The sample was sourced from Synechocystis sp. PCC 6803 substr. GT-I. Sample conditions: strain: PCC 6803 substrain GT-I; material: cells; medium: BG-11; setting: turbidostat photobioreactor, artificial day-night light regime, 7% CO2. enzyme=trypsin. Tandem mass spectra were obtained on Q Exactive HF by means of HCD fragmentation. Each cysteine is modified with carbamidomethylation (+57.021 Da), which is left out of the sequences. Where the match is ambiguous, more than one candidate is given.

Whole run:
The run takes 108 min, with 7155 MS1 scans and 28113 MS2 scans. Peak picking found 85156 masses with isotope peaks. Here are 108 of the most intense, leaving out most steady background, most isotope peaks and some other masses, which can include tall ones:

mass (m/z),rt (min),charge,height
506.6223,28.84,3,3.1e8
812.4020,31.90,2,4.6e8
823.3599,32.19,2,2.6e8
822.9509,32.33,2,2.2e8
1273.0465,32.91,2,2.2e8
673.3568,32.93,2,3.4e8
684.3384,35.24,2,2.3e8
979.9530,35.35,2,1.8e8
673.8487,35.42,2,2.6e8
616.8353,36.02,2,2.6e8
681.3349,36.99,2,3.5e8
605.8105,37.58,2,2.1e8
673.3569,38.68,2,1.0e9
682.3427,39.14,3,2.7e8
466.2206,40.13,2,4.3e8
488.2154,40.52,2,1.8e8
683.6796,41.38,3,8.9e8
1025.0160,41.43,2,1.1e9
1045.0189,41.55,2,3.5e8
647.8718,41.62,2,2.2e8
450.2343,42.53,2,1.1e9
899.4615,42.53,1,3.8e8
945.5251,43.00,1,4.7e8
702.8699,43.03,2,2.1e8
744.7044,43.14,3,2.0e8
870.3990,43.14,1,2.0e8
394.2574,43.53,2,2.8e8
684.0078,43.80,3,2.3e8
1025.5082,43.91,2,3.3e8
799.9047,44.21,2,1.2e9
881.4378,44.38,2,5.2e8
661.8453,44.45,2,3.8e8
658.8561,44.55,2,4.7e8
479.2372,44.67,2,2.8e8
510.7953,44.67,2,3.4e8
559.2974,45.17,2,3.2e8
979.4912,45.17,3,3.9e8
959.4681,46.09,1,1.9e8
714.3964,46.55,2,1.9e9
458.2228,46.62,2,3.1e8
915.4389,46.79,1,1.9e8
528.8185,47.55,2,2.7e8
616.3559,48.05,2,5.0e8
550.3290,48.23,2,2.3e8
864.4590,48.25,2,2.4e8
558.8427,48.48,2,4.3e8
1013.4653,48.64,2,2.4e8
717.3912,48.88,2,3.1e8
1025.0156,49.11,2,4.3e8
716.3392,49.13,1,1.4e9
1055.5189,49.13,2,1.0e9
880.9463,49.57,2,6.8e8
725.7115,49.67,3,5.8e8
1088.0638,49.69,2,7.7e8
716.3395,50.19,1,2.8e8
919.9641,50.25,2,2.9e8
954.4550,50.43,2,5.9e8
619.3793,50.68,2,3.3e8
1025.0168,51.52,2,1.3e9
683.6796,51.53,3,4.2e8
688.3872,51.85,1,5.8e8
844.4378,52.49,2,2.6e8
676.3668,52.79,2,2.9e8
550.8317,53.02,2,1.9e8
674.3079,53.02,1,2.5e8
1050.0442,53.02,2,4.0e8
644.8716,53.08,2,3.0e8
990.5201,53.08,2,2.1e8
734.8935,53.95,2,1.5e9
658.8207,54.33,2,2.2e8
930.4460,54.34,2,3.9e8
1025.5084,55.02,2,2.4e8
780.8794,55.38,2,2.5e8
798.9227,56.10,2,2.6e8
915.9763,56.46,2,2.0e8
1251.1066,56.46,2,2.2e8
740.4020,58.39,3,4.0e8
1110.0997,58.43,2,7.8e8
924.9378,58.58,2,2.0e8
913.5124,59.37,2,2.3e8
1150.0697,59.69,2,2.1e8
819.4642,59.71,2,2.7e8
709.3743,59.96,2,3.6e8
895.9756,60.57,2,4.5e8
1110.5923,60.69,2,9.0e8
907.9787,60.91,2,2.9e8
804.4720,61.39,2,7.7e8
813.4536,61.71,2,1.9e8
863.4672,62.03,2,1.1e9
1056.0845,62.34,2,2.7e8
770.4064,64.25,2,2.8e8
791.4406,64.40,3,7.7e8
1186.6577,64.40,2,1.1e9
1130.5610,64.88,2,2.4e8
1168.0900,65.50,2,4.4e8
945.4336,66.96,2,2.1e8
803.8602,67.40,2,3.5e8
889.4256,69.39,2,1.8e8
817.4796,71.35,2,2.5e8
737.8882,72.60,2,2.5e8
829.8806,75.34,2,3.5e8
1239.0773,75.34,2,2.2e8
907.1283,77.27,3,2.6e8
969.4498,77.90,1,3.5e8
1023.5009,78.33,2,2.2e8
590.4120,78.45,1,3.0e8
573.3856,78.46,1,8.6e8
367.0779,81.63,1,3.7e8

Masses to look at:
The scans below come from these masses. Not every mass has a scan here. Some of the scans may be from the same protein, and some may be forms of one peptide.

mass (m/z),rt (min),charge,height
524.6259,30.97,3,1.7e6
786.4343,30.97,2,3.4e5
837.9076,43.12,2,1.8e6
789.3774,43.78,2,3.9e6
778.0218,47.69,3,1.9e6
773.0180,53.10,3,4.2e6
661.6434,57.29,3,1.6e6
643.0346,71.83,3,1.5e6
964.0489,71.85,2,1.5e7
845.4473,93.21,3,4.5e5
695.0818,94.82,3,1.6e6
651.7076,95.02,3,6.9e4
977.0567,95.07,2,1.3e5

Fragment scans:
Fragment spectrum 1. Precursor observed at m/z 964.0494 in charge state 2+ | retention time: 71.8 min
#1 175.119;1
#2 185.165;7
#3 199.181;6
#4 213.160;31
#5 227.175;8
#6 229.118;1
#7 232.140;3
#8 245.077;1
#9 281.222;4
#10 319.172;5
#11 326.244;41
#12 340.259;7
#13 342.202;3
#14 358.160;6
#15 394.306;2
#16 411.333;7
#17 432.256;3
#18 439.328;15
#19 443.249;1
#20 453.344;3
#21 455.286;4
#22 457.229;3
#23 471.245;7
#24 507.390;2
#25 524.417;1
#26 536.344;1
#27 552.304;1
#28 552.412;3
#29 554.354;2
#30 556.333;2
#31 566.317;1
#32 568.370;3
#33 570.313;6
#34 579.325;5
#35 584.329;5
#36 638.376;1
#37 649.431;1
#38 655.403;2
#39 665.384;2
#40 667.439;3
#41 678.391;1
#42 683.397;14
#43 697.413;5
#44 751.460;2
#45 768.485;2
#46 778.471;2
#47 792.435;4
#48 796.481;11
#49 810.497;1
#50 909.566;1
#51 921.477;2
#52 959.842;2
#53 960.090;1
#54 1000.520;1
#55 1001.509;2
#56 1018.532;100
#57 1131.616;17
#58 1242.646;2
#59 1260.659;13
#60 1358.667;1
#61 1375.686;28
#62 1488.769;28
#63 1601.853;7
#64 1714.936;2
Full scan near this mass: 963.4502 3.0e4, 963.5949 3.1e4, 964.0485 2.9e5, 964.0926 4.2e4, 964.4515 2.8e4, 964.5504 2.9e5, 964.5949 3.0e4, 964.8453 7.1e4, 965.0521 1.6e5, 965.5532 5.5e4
Rank 1: VLLILDEIPENVFLSGR, 0.99
From: Large ribosomal subunit protein uL4 (rplD, P73319)
Explained peaks: {"175.119": "y1", "185.165": "a2", "199.181": "internal LL-CO", "213.160": "b2", "227.175": "internal LL", "229.118": "internal LD", "232.140": "y2", "245.077": "internal DE", "319.172": "y3", "326.244": "b3", "340.259": "internal LLI", "342.202": "internal ILD", "358.160": "internal LDE", "411.333": "a4", "432.256": "y4", "439.328": "b4", "453.344": "internal LLIL", "455.286": "internal LILD", "471.245": "internal ILDE", "524.417": "a5", "552.412": "b5", "566.317": "y10++", "579.325": "y5", "649.431": "b6-H2O", "667.439": "b6", "678.391": "y6", "768.485": "a7", "778.471": "b7-H2O", "792.435": "y7", "796.481": "b7", "909.566": "b8", "921.477": "y8", "1000.520": "y9-H2O", "1001.509": "y9-NH3", "1018.532": "y9", "1131.616": "y10", "1242.646": "y11-H2O", "1260.659": "y11", "1358.667": "y12-NH3", "1375.686": "y12", "1488.769": "y13", "1601.853": "y14", "1714.936": "y15"}

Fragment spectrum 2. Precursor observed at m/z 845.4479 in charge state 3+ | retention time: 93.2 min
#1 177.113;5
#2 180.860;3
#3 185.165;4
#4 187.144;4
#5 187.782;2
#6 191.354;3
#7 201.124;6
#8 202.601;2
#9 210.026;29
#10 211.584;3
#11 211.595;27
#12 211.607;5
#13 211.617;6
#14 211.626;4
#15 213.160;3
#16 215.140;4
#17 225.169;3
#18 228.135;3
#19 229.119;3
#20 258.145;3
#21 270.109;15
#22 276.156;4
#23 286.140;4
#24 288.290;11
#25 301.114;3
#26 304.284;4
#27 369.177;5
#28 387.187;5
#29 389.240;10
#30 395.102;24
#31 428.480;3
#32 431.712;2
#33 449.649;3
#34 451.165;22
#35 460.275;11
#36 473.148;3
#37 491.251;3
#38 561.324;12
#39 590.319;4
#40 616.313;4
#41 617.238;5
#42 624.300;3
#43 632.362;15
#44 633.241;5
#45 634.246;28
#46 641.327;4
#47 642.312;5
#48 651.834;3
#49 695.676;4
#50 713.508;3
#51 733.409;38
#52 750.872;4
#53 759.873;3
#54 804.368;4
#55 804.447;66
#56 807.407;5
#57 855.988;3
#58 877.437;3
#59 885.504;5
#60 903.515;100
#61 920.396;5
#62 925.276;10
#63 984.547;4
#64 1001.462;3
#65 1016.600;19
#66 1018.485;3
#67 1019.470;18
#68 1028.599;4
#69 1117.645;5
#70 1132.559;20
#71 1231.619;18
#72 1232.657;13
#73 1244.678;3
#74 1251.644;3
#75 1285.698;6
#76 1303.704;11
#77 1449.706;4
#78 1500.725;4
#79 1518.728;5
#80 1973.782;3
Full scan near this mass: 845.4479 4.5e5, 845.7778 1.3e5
Rank 1: ADNLN(+0.98)IYDVLVADTIVATATALEK, 0.90
From: Large ribosomal subunit protein uL4 (rplD, P73319)
Explained peaks: {"185.165": "internal VL-CO", "187.144": "internal TI-CO", "201.124": "internal LN(+0.98)-CO", "213.160": "internal VL", "215.140": "internal TI", "228.135": "internal NL", "229.119": "internal LN(+0.98)", "258.145": "y2-H2O", "276.156": "y2", "286.140": "internal VAD", "301.114": "b3", "387.187": "internal VADT", "389.240": "y3", "460.275": "y4", "491.251": "internal IYDV", "561.324": "y5", "624.300": "b6-H2O", "632.362": "y6", "642.312": "b6", "733.409": "y7", "804.447": "y8", "885.504": "y9-H2O", "903.515": "y9", "920.396": "b8", "1001.462": "b9-H2O", "1016.600": "y10", "1019.470": "b9", "1117.645": "y11", "1132.559": "b10", "1231.619": "b11", "1285.698": "y13-H2O", "1303.704": "y13", "1500.725": "b14-H2O", "1518.728": "b14"}

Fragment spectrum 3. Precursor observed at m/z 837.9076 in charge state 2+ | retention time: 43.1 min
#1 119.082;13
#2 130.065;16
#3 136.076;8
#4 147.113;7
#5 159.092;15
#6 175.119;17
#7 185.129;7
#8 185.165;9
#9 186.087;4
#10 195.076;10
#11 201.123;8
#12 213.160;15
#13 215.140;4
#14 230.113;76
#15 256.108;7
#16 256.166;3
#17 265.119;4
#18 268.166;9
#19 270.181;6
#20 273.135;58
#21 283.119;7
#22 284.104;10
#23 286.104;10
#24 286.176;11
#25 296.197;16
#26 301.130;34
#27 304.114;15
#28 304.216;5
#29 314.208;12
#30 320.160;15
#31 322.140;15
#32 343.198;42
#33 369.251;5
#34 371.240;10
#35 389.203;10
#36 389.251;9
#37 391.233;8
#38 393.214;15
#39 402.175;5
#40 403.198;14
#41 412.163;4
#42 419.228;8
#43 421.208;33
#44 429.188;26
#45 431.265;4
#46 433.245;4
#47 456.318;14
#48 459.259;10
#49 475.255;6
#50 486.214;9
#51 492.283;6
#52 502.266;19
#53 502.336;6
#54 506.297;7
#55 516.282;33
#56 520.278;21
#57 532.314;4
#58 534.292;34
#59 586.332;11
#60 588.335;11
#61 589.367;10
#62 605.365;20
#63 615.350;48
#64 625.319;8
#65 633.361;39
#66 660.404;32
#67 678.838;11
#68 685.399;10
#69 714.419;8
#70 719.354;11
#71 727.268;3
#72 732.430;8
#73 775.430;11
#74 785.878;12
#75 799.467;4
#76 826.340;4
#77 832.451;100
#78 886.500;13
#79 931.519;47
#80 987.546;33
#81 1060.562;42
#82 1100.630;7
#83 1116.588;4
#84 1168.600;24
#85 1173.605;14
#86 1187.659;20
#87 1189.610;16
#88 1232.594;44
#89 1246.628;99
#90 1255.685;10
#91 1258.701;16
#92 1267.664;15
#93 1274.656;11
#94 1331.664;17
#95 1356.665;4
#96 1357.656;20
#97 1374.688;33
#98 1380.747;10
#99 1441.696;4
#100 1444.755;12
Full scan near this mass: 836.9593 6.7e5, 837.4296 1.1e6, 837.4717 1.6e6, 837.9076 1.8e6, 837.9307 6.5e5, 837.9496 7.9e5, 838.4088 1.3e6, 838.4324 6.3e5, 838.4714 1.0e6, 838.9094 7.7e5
Rank 1: NWQGEEVGN(+0.98)ASLTLR, 0.99
From: Large ribosomal subunit protein uL4 (rplD, P73319)
Explained peaks: {"159.092": "imm(W)", "175.119": "y1", "273.135": "a2", "283.119": "b2-H2O", "284.104": "b2-NH3", "301.130": "b2", "371.240": "y3-H2O", "389.251": "y3", "412.163": "b3-NH3", "429.188": "b3", "486.214": "b4", "502.336": "y4", "589.367": "y5", "660.404": "y6", "678.838": "y13-H2O++", "727.268": "b6-NH3", "775.430": "y7", "826.340": "b7-NH3", "832.451": "y8", "931.519": "y9", "1060.562": "y10", "1189.610": "y11", "1246.628": "y12", "1356.665": "y13-H2O", "1357.656": "y13-NH3", "1374.688": "y13"}

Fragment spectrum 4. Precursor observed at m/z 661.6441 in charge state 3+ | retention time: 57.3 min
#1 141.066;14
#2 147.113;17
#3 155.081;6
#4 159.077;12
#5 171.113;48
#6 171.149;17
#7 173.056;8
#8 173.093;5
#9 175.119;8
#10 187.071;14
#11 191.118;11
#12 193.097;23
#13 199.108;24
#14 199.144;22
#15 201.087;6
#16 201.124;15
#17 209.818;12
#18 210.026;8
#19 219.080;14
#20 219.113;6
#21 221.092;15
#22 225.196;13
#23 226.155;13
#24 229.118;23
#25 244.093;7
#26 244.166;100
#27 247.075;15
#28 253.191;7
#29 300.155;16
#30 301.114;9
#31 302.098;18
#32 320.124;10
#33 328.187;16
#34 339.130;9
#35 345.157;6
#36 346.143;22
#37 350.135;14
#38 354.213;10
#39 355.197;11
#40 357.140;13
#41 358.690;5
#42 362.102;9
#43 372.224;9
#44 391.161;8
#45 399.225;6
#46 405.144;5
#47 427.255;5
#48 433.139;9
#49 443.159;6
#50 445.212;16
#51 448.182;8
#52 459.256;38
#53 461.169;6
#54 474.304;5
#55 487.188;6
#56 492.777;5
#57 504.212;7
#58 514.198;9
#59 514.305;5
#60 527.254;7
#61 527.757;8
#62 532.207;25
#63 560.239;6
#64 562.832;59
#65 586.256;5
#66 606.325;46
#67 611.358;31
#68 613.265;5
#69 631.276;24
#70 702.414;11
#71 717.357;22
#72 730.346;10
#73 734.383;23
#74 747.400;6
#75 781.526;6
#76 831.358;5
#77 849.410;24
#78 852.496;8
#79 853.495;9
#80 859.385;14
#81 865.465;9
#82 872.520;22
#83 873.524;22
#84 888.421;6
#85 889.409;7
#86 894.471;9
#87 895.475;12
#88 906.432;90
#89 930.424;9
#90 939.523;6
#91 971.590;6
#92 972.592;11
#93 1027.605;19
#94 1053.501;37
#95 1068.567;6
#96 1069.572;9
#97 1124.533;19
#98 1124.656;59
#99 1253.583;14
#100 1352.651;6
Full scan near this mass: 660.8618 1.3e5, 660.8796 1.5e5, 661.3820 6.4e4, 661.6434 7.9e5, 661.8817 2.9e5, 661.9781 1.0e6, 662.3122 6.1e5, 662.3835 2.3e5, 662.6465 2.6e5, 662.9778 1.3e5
Rank 1: ADN(+0.98)MVVVEAFGDQFSQPK, 0.98
From: Large ribosomal subunit protein uL4 (rplD, P73319)
Explained peaks: {"147.113": "y1", "159.077": "a2", "171.149": "internal VV-CO", "173.056": "internal GD", "173.093": "internal EA-CO", "187.071": "b2", "191.118": "internal AF-CO", "199.144": "internal VV", "201.087": "internal EA", "201.124": "internal VE-CO", "219.080": "internal N(+0.98)M-CO", "219.113": "internal AF", "226.155": "y2-H2O", "229.118": "internal VE", "244.093": "internal DQ", "244.166": "y2", "247.075": "internal N(+0.98)M", "300.155": "internal VEA", "301.114": "internal GDQ", "302.098": "b3", "320.124": "internal FGD", "328.187": "internal VVE", "346.143": "internal N(+0.98)MV", "354.213": "y3-H2O", "355.197": "y3-NH3", "358.690": "y6-H2O++", "362.102": "internal DN(+0.98)M", "372.224": "y3", "391.161": "internal DQF", "399.225": "internal VVEA", "405.144": "a4", "427.255": "internal VVVE", "433.139": "b4", "445.212": "internal N(+0.98)MVV", "448.182": "internal FGDQ", "459.256": "y4", "461.169": "internal DN(+0.98)MV", "504.212": "a5", "514.198": "b5-H2O", "527.254": "y9++", "527.757": "y9++ isotope", "532.207": "b5", "606.325": "y5", "613.265": "b6-H2O", "631.276": "b6", "717.357": "y6-NH3", "730.346": "b7", "734.383": "y6", "849.410": "y7", "859.385": "b8", "888.421": "y8-H2O", "889.409": "y8-NH3", "906.432": "y8", "930.424": "b9", "1053.501": "y9", "1124.533": "y10", "1253.583": "y11", "1352.651": "y12"}

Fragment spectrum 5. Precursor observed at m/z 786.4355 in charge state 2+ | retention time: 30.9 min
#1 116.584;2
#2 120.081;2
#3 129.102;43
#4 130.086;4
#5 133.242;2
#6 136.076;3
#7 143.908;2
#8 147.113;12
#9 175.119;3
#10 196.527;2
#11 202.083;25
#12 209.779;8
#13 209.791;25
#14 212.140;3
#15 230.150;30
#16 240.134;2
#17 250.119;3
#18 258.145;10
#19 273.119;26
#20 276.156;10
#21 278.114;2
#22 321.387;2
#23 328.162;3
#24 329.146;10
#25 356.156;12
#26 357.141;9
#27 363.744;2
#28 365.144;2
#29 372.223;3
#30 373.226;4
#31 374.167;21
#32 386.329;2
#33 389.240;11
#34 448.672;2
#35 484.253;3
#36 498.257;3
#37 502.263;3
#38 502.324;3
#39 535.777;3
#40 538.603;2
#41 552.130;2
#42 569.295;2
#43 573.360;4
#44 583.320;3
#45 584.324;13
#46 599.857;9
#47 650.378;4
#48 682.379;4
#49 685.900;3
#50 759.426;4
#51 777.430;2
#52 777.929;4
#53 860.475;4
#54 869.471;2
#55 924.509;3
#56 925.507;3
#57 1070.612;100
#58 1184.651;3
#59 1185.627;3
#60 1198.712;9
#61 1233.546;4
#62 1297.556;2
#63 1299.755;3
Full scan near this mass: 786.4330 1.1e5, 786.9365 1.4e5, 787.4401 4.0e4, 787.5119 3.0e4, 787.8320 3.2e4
Rank 1: SNATKPLTGEALLEK, 0.99
From: Sll0822 protein (sll0822, Q55432)
Explained peaks: {"129.102": "y1-H2O", "130.086": "y1-NH3", "147.113": "y1", "202.083": "b2", "212.140": "internal TK-H2O", "230.150": "internal TK", "258.145": "y2-H2O", "273.119": "b3", "276.156": "y2", "356.156": "b4-H2O", "357.141": "b4-NH3", "374.167": "b4", "389.240": "y3", "484.253": "b5-H2O", "498.257": "internal PLTGE", "502.263": "b5", "502.324": "y4", "535.777": "b11++", "569.295": "internal PLTGEA", "573.360": "y5", "583.320": "b12-H2O++", "599.857": "y11++", "650.378": "y12++", "685.900": "y13++", "759.426": "y7", "777.430": "parent-H2O++", "777.929": "parent-NH3++", "860.475": "y8", "1070.612": "y10", "1198.712": "y11", "1299.755": "y12"}

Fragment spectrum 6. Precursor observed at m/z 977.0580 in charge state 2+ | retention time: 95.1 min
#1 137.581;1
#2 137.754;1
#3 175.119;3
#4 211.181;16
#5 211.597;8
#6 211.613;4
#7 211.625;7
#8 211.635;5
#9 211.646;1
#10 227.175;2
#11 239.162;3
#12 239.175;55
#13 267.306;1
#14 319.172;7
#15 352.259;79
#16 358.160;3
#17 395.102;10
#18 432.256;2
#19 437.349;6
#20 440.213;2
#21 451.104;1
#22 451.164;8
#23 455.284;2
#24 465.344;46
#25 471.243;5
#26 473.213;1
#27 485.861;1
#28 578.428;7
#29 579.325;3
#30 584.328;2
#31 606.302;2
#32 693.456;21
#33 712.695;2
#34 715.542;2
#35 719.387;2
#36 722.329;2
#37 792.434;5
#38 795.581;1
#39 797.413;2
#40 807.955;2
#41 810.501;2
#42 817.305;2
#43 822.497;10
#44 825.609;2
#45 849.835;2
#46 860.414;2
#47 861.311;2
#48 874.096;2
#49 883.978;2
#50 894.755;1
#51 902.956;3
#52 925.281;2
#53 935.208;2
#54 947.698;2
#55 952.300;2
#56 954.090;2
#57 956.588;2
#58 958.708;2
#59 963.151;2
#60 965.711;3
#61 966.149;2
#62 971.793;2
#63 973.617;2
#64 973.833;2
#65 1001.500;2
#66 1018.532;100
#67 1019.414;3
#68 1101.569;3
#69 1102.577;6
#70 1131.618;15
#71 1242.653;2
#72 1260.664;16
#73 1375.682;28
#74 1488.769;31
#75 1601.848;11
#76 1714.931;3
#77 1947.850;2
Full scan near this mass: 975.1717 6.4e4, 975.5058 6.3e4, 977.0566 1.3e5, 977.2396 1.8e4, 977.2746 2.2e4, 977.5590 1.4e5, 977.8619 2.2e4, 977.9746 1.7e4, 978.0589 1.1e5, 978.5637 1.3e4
Against scan 1, the neutral mass is about 26.02 Da heavier. Shared peaks include scan 1's y7, y9, y10, y11, y12, y13, y14 and y15. Moved by the same mass: scan 1's b2 to 239.175, b3 to 352.259, b4 to 465.344, b5 to 578.428, b6 to 693.456.
Rank 1: (+26.02)-VLLILDEIPENVFLSGR, 0.90
From: Large ribosomal subunit protein uL4 (rplD, P73319)
Explained peaks: {"175.119": "y1", "211.181": "a2", "227.175": "internal LL", "239.175": "b2", "319.172": "y3", "352.259": "b3", "358.160": "internal LDE", "432.256": "y4", "437.349": "a4", "440.213": "internal PENV", "455.284": "internal LILD", "465.344": "b4", "471.243": "internal ILDE", "578.428": "b5", "579.325": "y5", "693.456": "b6", "792.434": "y7", "822.497": "b7", "1001.500": "y9-NH3", "1018.532": "y9", "1131.618": "y10", "1242.653": "y11-H2O", "1260.664": "y11", "1375.682": "y12", "1488.769": "y13", "1601.848": "y14", "1714.931": "y15"}

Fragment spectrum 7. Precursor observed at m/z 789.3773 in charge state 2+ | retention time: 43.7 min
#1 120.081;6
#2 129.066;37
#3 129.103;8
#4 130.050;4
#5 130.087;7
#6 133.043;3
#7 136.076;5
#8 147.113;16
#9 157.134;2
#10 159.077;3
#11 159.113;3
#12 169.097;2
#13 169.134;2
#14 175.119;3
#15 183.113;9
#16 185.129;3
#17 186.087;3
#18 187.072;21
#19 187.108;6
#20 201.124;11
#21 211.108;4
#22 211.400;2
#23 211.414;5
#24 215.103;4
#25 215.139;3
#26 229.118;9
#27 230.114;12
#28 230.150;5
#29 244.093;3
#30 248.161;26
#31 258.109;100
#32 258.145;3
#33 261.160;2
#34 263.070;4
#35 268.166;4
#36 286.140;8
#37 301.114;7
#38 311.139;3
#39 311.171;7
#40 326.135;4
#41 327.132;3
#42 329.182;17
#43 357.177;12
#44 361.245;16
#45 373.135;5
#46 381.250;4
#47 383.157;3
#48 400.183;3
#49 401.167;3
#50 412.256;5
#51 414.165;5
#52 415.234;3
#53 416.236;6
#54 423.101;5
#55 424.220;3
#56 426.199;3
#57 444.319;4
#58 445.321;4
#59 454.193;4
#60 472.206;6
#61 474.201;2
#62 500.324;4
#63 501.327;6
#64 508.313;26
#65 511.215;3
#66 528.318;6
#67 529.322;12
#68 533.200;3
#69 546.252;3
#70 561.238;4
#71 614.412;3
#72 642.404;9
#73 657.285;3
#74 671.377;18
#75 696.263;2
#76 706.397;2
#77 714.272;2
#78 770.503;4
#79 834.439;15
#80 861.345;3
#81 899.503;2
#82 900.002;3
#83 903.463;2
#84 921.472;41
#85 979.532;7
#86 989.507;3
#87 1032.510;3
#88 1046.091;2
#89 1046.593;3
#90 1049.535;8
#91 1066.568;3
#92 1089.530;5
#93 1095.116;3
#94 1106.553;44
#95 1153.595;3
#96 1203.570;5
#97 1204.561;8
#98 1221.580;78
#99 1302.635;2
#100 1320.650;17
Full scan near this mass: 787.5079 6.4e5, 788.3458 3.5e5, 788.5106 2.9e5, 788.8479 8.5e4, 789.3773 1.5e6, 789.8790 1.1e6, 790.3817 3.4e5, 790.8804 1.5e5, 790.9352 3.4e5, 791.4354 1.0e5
Rank 1: AGEVDGQSYYFLTK, 0.99
From: Guanylate kinase (gmk, P72648)
Explained peaks: {"120.081": "imm(F)", "129.066": "b2", "129.103": "y1-H2O", "130.087": "y1-NH3", "136.076": "imm(Y)", "147.113": "y1", "159.077": "internal GE-CO", "186.087": "internal GQ", "187.072": "internal GE", "187.108": "internal VD-CO", "201.124": "internal EV-CO", "211.108": "internal EV-H2O", "215.103": "internal VD", "215.139": "internal LT", "229.118": "internal EV", "230.114": "a3", "230.150": "y2-H2O", "248.161": "y2", "258.109": "b3", "261.160": "internal FL", "286.140": "internal GEV", "301.114": "internal DGQ", "311.139": "internal YF", "327.132": "internal YY", "329.182": "a4", "357.177": "b4", "361.245": "y3", "400.183": "internal VDGQ", "401.167": "internal GEVD", "414.165": "internal SYY", "424.220": "internal YFL", "454.193": "b5-H2O", "472.206": "b5", "474.201": "internal YYF", "508.313": "y4", "511.215": "b6-H2O", "561.238": "internal SYYF", "657.285": "b7", "671.377": "y5", "834.439": "y6", "903.463": "y7-H2O", "921.472": "y7", "1032.510": "y8-NH3", "1049.535": "y8", "1089.530": "y9-NH3", "1106.553": "y9", "1203.570": "y10-H2O", "1204.561": "y10-NH3", "1221.580": "y10", "1302.635": "y11-H2O", "1320.650": "y11"}

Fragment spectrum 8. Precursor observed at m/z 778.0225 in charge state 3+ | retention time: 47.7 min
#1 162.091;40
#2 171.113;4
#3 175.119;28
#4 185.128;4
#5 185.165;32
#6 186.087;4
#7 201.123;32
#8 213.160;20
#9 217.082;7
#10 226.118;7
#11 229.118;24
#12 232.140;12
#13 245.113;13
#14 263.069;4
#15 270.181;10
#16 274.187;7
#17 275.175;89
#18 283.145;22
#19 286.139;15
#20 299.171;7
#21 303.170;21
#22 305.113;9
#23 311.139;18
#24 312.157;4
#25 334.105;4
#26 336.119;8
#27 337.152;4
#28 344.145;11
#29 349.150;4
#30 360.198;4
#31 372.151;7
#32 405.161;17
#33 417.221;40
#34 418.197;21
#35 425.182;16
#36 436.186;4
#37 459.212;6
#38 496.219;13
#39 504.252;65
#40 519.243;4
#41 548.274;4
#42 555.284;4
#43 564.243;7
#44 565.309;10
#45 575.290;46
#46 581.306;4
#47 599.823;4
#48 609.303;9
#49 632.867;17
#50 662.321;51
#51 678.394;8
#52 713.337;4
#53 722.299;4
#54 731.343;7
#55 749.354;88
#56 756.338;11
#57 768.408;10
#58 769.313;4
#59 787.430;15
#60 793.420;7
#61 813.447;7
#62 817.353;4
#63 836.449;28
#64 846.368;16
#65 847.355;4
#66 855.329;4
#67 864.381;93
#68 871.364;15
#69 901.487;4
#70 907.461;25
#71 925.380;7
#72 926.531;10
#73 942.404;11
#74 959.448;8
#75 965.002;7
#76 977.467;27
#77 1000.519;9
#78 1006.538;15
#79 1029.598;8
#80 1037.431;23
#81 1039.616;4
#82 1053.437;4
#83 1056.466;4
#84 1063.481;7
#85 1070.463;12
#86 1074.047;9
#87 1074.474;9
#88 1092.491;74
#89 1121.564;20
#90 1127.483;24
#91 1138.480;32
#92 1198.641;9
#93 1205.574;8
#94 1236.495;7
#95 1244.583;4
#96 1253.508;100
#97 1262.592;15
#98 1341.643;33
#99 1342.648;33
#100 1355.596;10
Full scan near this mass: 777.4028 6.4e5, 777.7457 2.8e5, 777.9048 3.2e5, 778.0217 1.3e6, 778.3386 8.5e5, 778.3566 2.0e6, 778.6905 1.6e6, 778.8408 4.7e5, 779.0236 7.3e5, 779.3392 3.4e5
Rank 1: FYNALM(+15.99)DAQGIDLDSSASGQGR, 0.99
From: Sll0822 protein (sll0822, Q55432)
Explained peaks: {"171.113": "internal GI", "175.119": "y1", "185.128": "internal AL", "186.087": "internal NA", "201.123": "internal ID-CO", "229.118": "internal ID", "232.140": "y2", "263.069": "internal M(+15.99)D", "283.145": "a2", "286.139": "internal GID", "299.171": "internal NAL", "311.139": "b2", "334.105": "internal M(+15.99)DA", "344.145": "internal DLD", "349.150": "internal YNA", "360.198": "y3", "372.151": "internal DAQG", "417.221": "y4", "425.182": "b3", "496.219": "b4", "504.252": "y5", "575.290": "y6", "581.306": "a5", "609.303": "b5", "662.321": "y7", "731.343": "y15++", "749.354": "y8", "756.338": "b6", "846.368": "y9-H2O", "847.355": "y9-NH3", "864.381": "y9", "871.364": "b7", "925.380": "b8-NH3", "942.404": "b8", "959.448": "y10-H2O", "977.467": "y10", "1053.437": "b9-NH3", "1063.481": "b10-CH4SO", "1070.463": "b9", "1074.474": "y11-H2O", "1092.491": "y11", "1127.483": "b10", "1205.574": "y12", "1244.583": "y13-H2O", "1262.592": "y13", "1355.596": "b12"}
Likely interfering peptide: VLGYDVNDLYVQR, 2+, precursor 777.40. Ions: b2 213.160, b3 270.181, b5 548.274, y4 565.309, y5 678.394, y6 793.420, y7 907.461, y8 1006.538, y9 1121.564, y11 1341.643

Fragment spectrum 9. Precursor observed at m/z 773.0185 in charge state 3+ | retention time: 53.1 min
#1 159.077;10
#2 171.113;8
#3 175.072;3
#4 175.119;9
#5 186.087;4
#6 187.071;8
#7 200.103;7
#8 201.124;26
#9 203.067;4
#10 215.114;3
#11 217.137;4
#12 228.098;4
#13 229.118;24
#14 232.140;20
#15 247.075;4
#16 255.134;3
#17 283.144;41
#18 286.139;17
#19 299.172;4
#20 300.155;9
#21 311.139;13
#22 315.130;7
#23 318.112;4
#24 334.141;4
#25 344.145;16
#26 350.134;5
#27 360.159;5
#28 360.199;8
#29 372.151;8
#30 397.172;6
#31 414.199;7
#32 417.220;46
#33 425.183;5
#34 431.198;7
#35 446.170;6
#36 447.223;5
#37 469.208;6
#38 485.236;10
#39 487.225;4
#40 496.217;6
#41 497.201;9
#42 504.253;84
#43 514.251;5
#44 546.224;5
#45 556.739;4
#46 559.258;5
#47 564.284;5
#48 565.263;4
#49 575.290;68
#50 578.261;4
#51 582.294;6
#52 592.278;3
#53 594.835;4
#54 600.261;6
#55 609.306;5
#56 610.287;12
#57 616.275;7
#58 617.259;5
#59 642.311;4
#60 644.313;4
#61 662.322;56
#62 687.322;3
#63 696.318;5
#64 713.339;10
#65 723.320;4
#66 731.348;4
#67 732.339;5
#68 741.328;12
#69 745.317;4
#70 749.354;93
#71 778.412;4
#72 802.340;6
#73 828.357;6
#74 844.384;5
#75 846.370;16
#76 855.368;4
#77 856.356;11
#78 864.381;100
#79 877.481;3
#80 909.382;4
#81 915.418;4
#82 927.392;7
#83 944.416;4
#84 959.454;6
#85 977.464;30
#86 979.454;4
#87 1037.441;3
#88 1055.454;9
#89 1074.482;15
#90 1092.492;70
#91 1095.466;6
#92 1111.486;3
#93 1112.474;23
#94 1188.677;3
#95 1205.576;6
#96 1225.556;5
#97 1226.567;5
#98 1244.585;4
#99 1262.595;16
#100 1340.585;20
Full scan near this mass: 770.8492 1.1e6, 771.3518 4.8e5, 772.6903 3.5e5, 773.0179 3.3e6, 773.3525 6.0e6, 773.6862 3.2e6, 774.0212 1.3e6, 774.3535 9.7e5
Relative to scan 8, the neutral mass is about 15.01 Da lighter. Recurring here: scan 8's y7, y8, y9, y10, y11, y12, y13 and y15++. Moved by the same mass: scan 8's b6 to 741.328, b7 to 856.356, b8 to 927.392, b9 to 1055.454, b10 to 1112.474.
Rank 1: FYN(+0.98)ALMDAQGIDLDSSASGQGR, 0.90
From: Sll0822 protein (sll0822, Q55432)
Explained peaks: {"159.077": "internal SA", "171.113": "internal GI", "175.072": "internal SS", "175.119": "y1", "186.087": "internal QG", "187.071": "internal N(+0.98)A", "200.103": "internal AQ", "201.124": "internal ID-CO", "203.067": "internal DS", "215.114": "y2-NH3", "229.118": "internal ID", "232.140": "y2", "247.075": "internal MD", "283.144": "a2", "286.139": "internal GID", "299.172": "internal QGI", "300.155": "internal N(+0.98)AL", "311.139": "b2", "315.130": "internal DAQ", "318.112": "internal MDA", "344.145": "internal DLD", "350.134": "internal YN(+0.98)A", "360.159": "internal LMD", "360.199": "y3", "372.151": "internal DAQG", "414.199": "internal QGID", "417.220": "y4", "431.198": "internal N(+0.98)ALM", "446.170": "internal MDAQ", "469.208": "a4", "487.225": "y5-NH3", "497.201": "b4", "504.253": "y5", "575.290": "y6", "582.294": "a5", "592.278": "b5-H2O", "610.287": "b5", "644.313": "y7-H2O", "662.322": "y7", "687.322": "y14-NH3++", "723.320": "b6-H2O", "731.348": "y15++", "741.328": "b6", "749.354": "y8", "828.357": "a7", "846.370": "y9-H2O", "856.356": "b7", "864.381": "y9", "909.382": "b8-H2O", "927.392": "b8", "959.454": "y10-H2O", "977.464": "y10", "1037.441": "b9-H2O", "1055.454": "b9", "1074.482": "y11-H2O", "1092.492": "y11", "1112.474": "b10", "1205.576": "y12", "1225.556": "b11", "1226.567": "b11 isotope", "1244.585": "y13-H2O", "1262.595": "y13", "1340.585": "b12"}

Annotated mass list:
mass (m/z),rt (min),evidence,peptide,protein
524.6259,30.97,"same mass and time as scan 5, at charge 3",SNATKPLTGEALLEK,Sll0822 protein (Q55432)
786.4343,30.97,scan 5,SNATKPLTGEALLEK,Sll0822 protein (Q55432)
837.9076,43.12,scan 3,NWQGEEVGN(+0.98)ASLTLR,rplD
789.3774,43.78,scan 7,AGEVDGQSYYFLTK,gmk
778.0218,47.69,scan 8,FYNALM(+15.99)DAQGIDLDSSASGQGR,Sll0822 protein (Q55432)
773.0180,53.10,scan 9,FYN(+0.98)ALMDAQGIDLDSSASGQGR,Sll0822 protein (Q55432)
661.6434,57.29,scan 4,ADN(+0.98)MVVVEAFGDQFSQPK,rplD
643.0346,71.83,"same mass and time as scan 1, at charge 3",VLLILDEIPENVFLSGR,rplD
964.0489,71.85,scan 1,VLLILDEIPENVFLSGR,rplD
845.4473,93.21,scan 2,ADNLN(+0.98)IYDVLVADTIVATATALEK,rplD
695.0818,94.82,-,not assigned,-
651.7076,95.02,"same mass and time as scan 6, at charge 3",(+26.02)-VLLILDEIPENVFLSGR,rplD
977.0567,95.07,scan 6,(+26.02)-VLLILDEIPENVFLSGR,rplD

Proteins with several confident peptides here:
- Scans 1, 2, 3, 4 and 6: 4 peptides of Large ribosomal subunit protein uL4 (rplD, P73319). These scans cover residues 8-22, 118-135, 154-170 and 180-203 of its 210 residues.
- Scans 5, 8 and 9: 2 peptides of Sll0822 protein (sll0822, Q55432). These scans cover residues 4-18 and 52-73 of its 129 residues.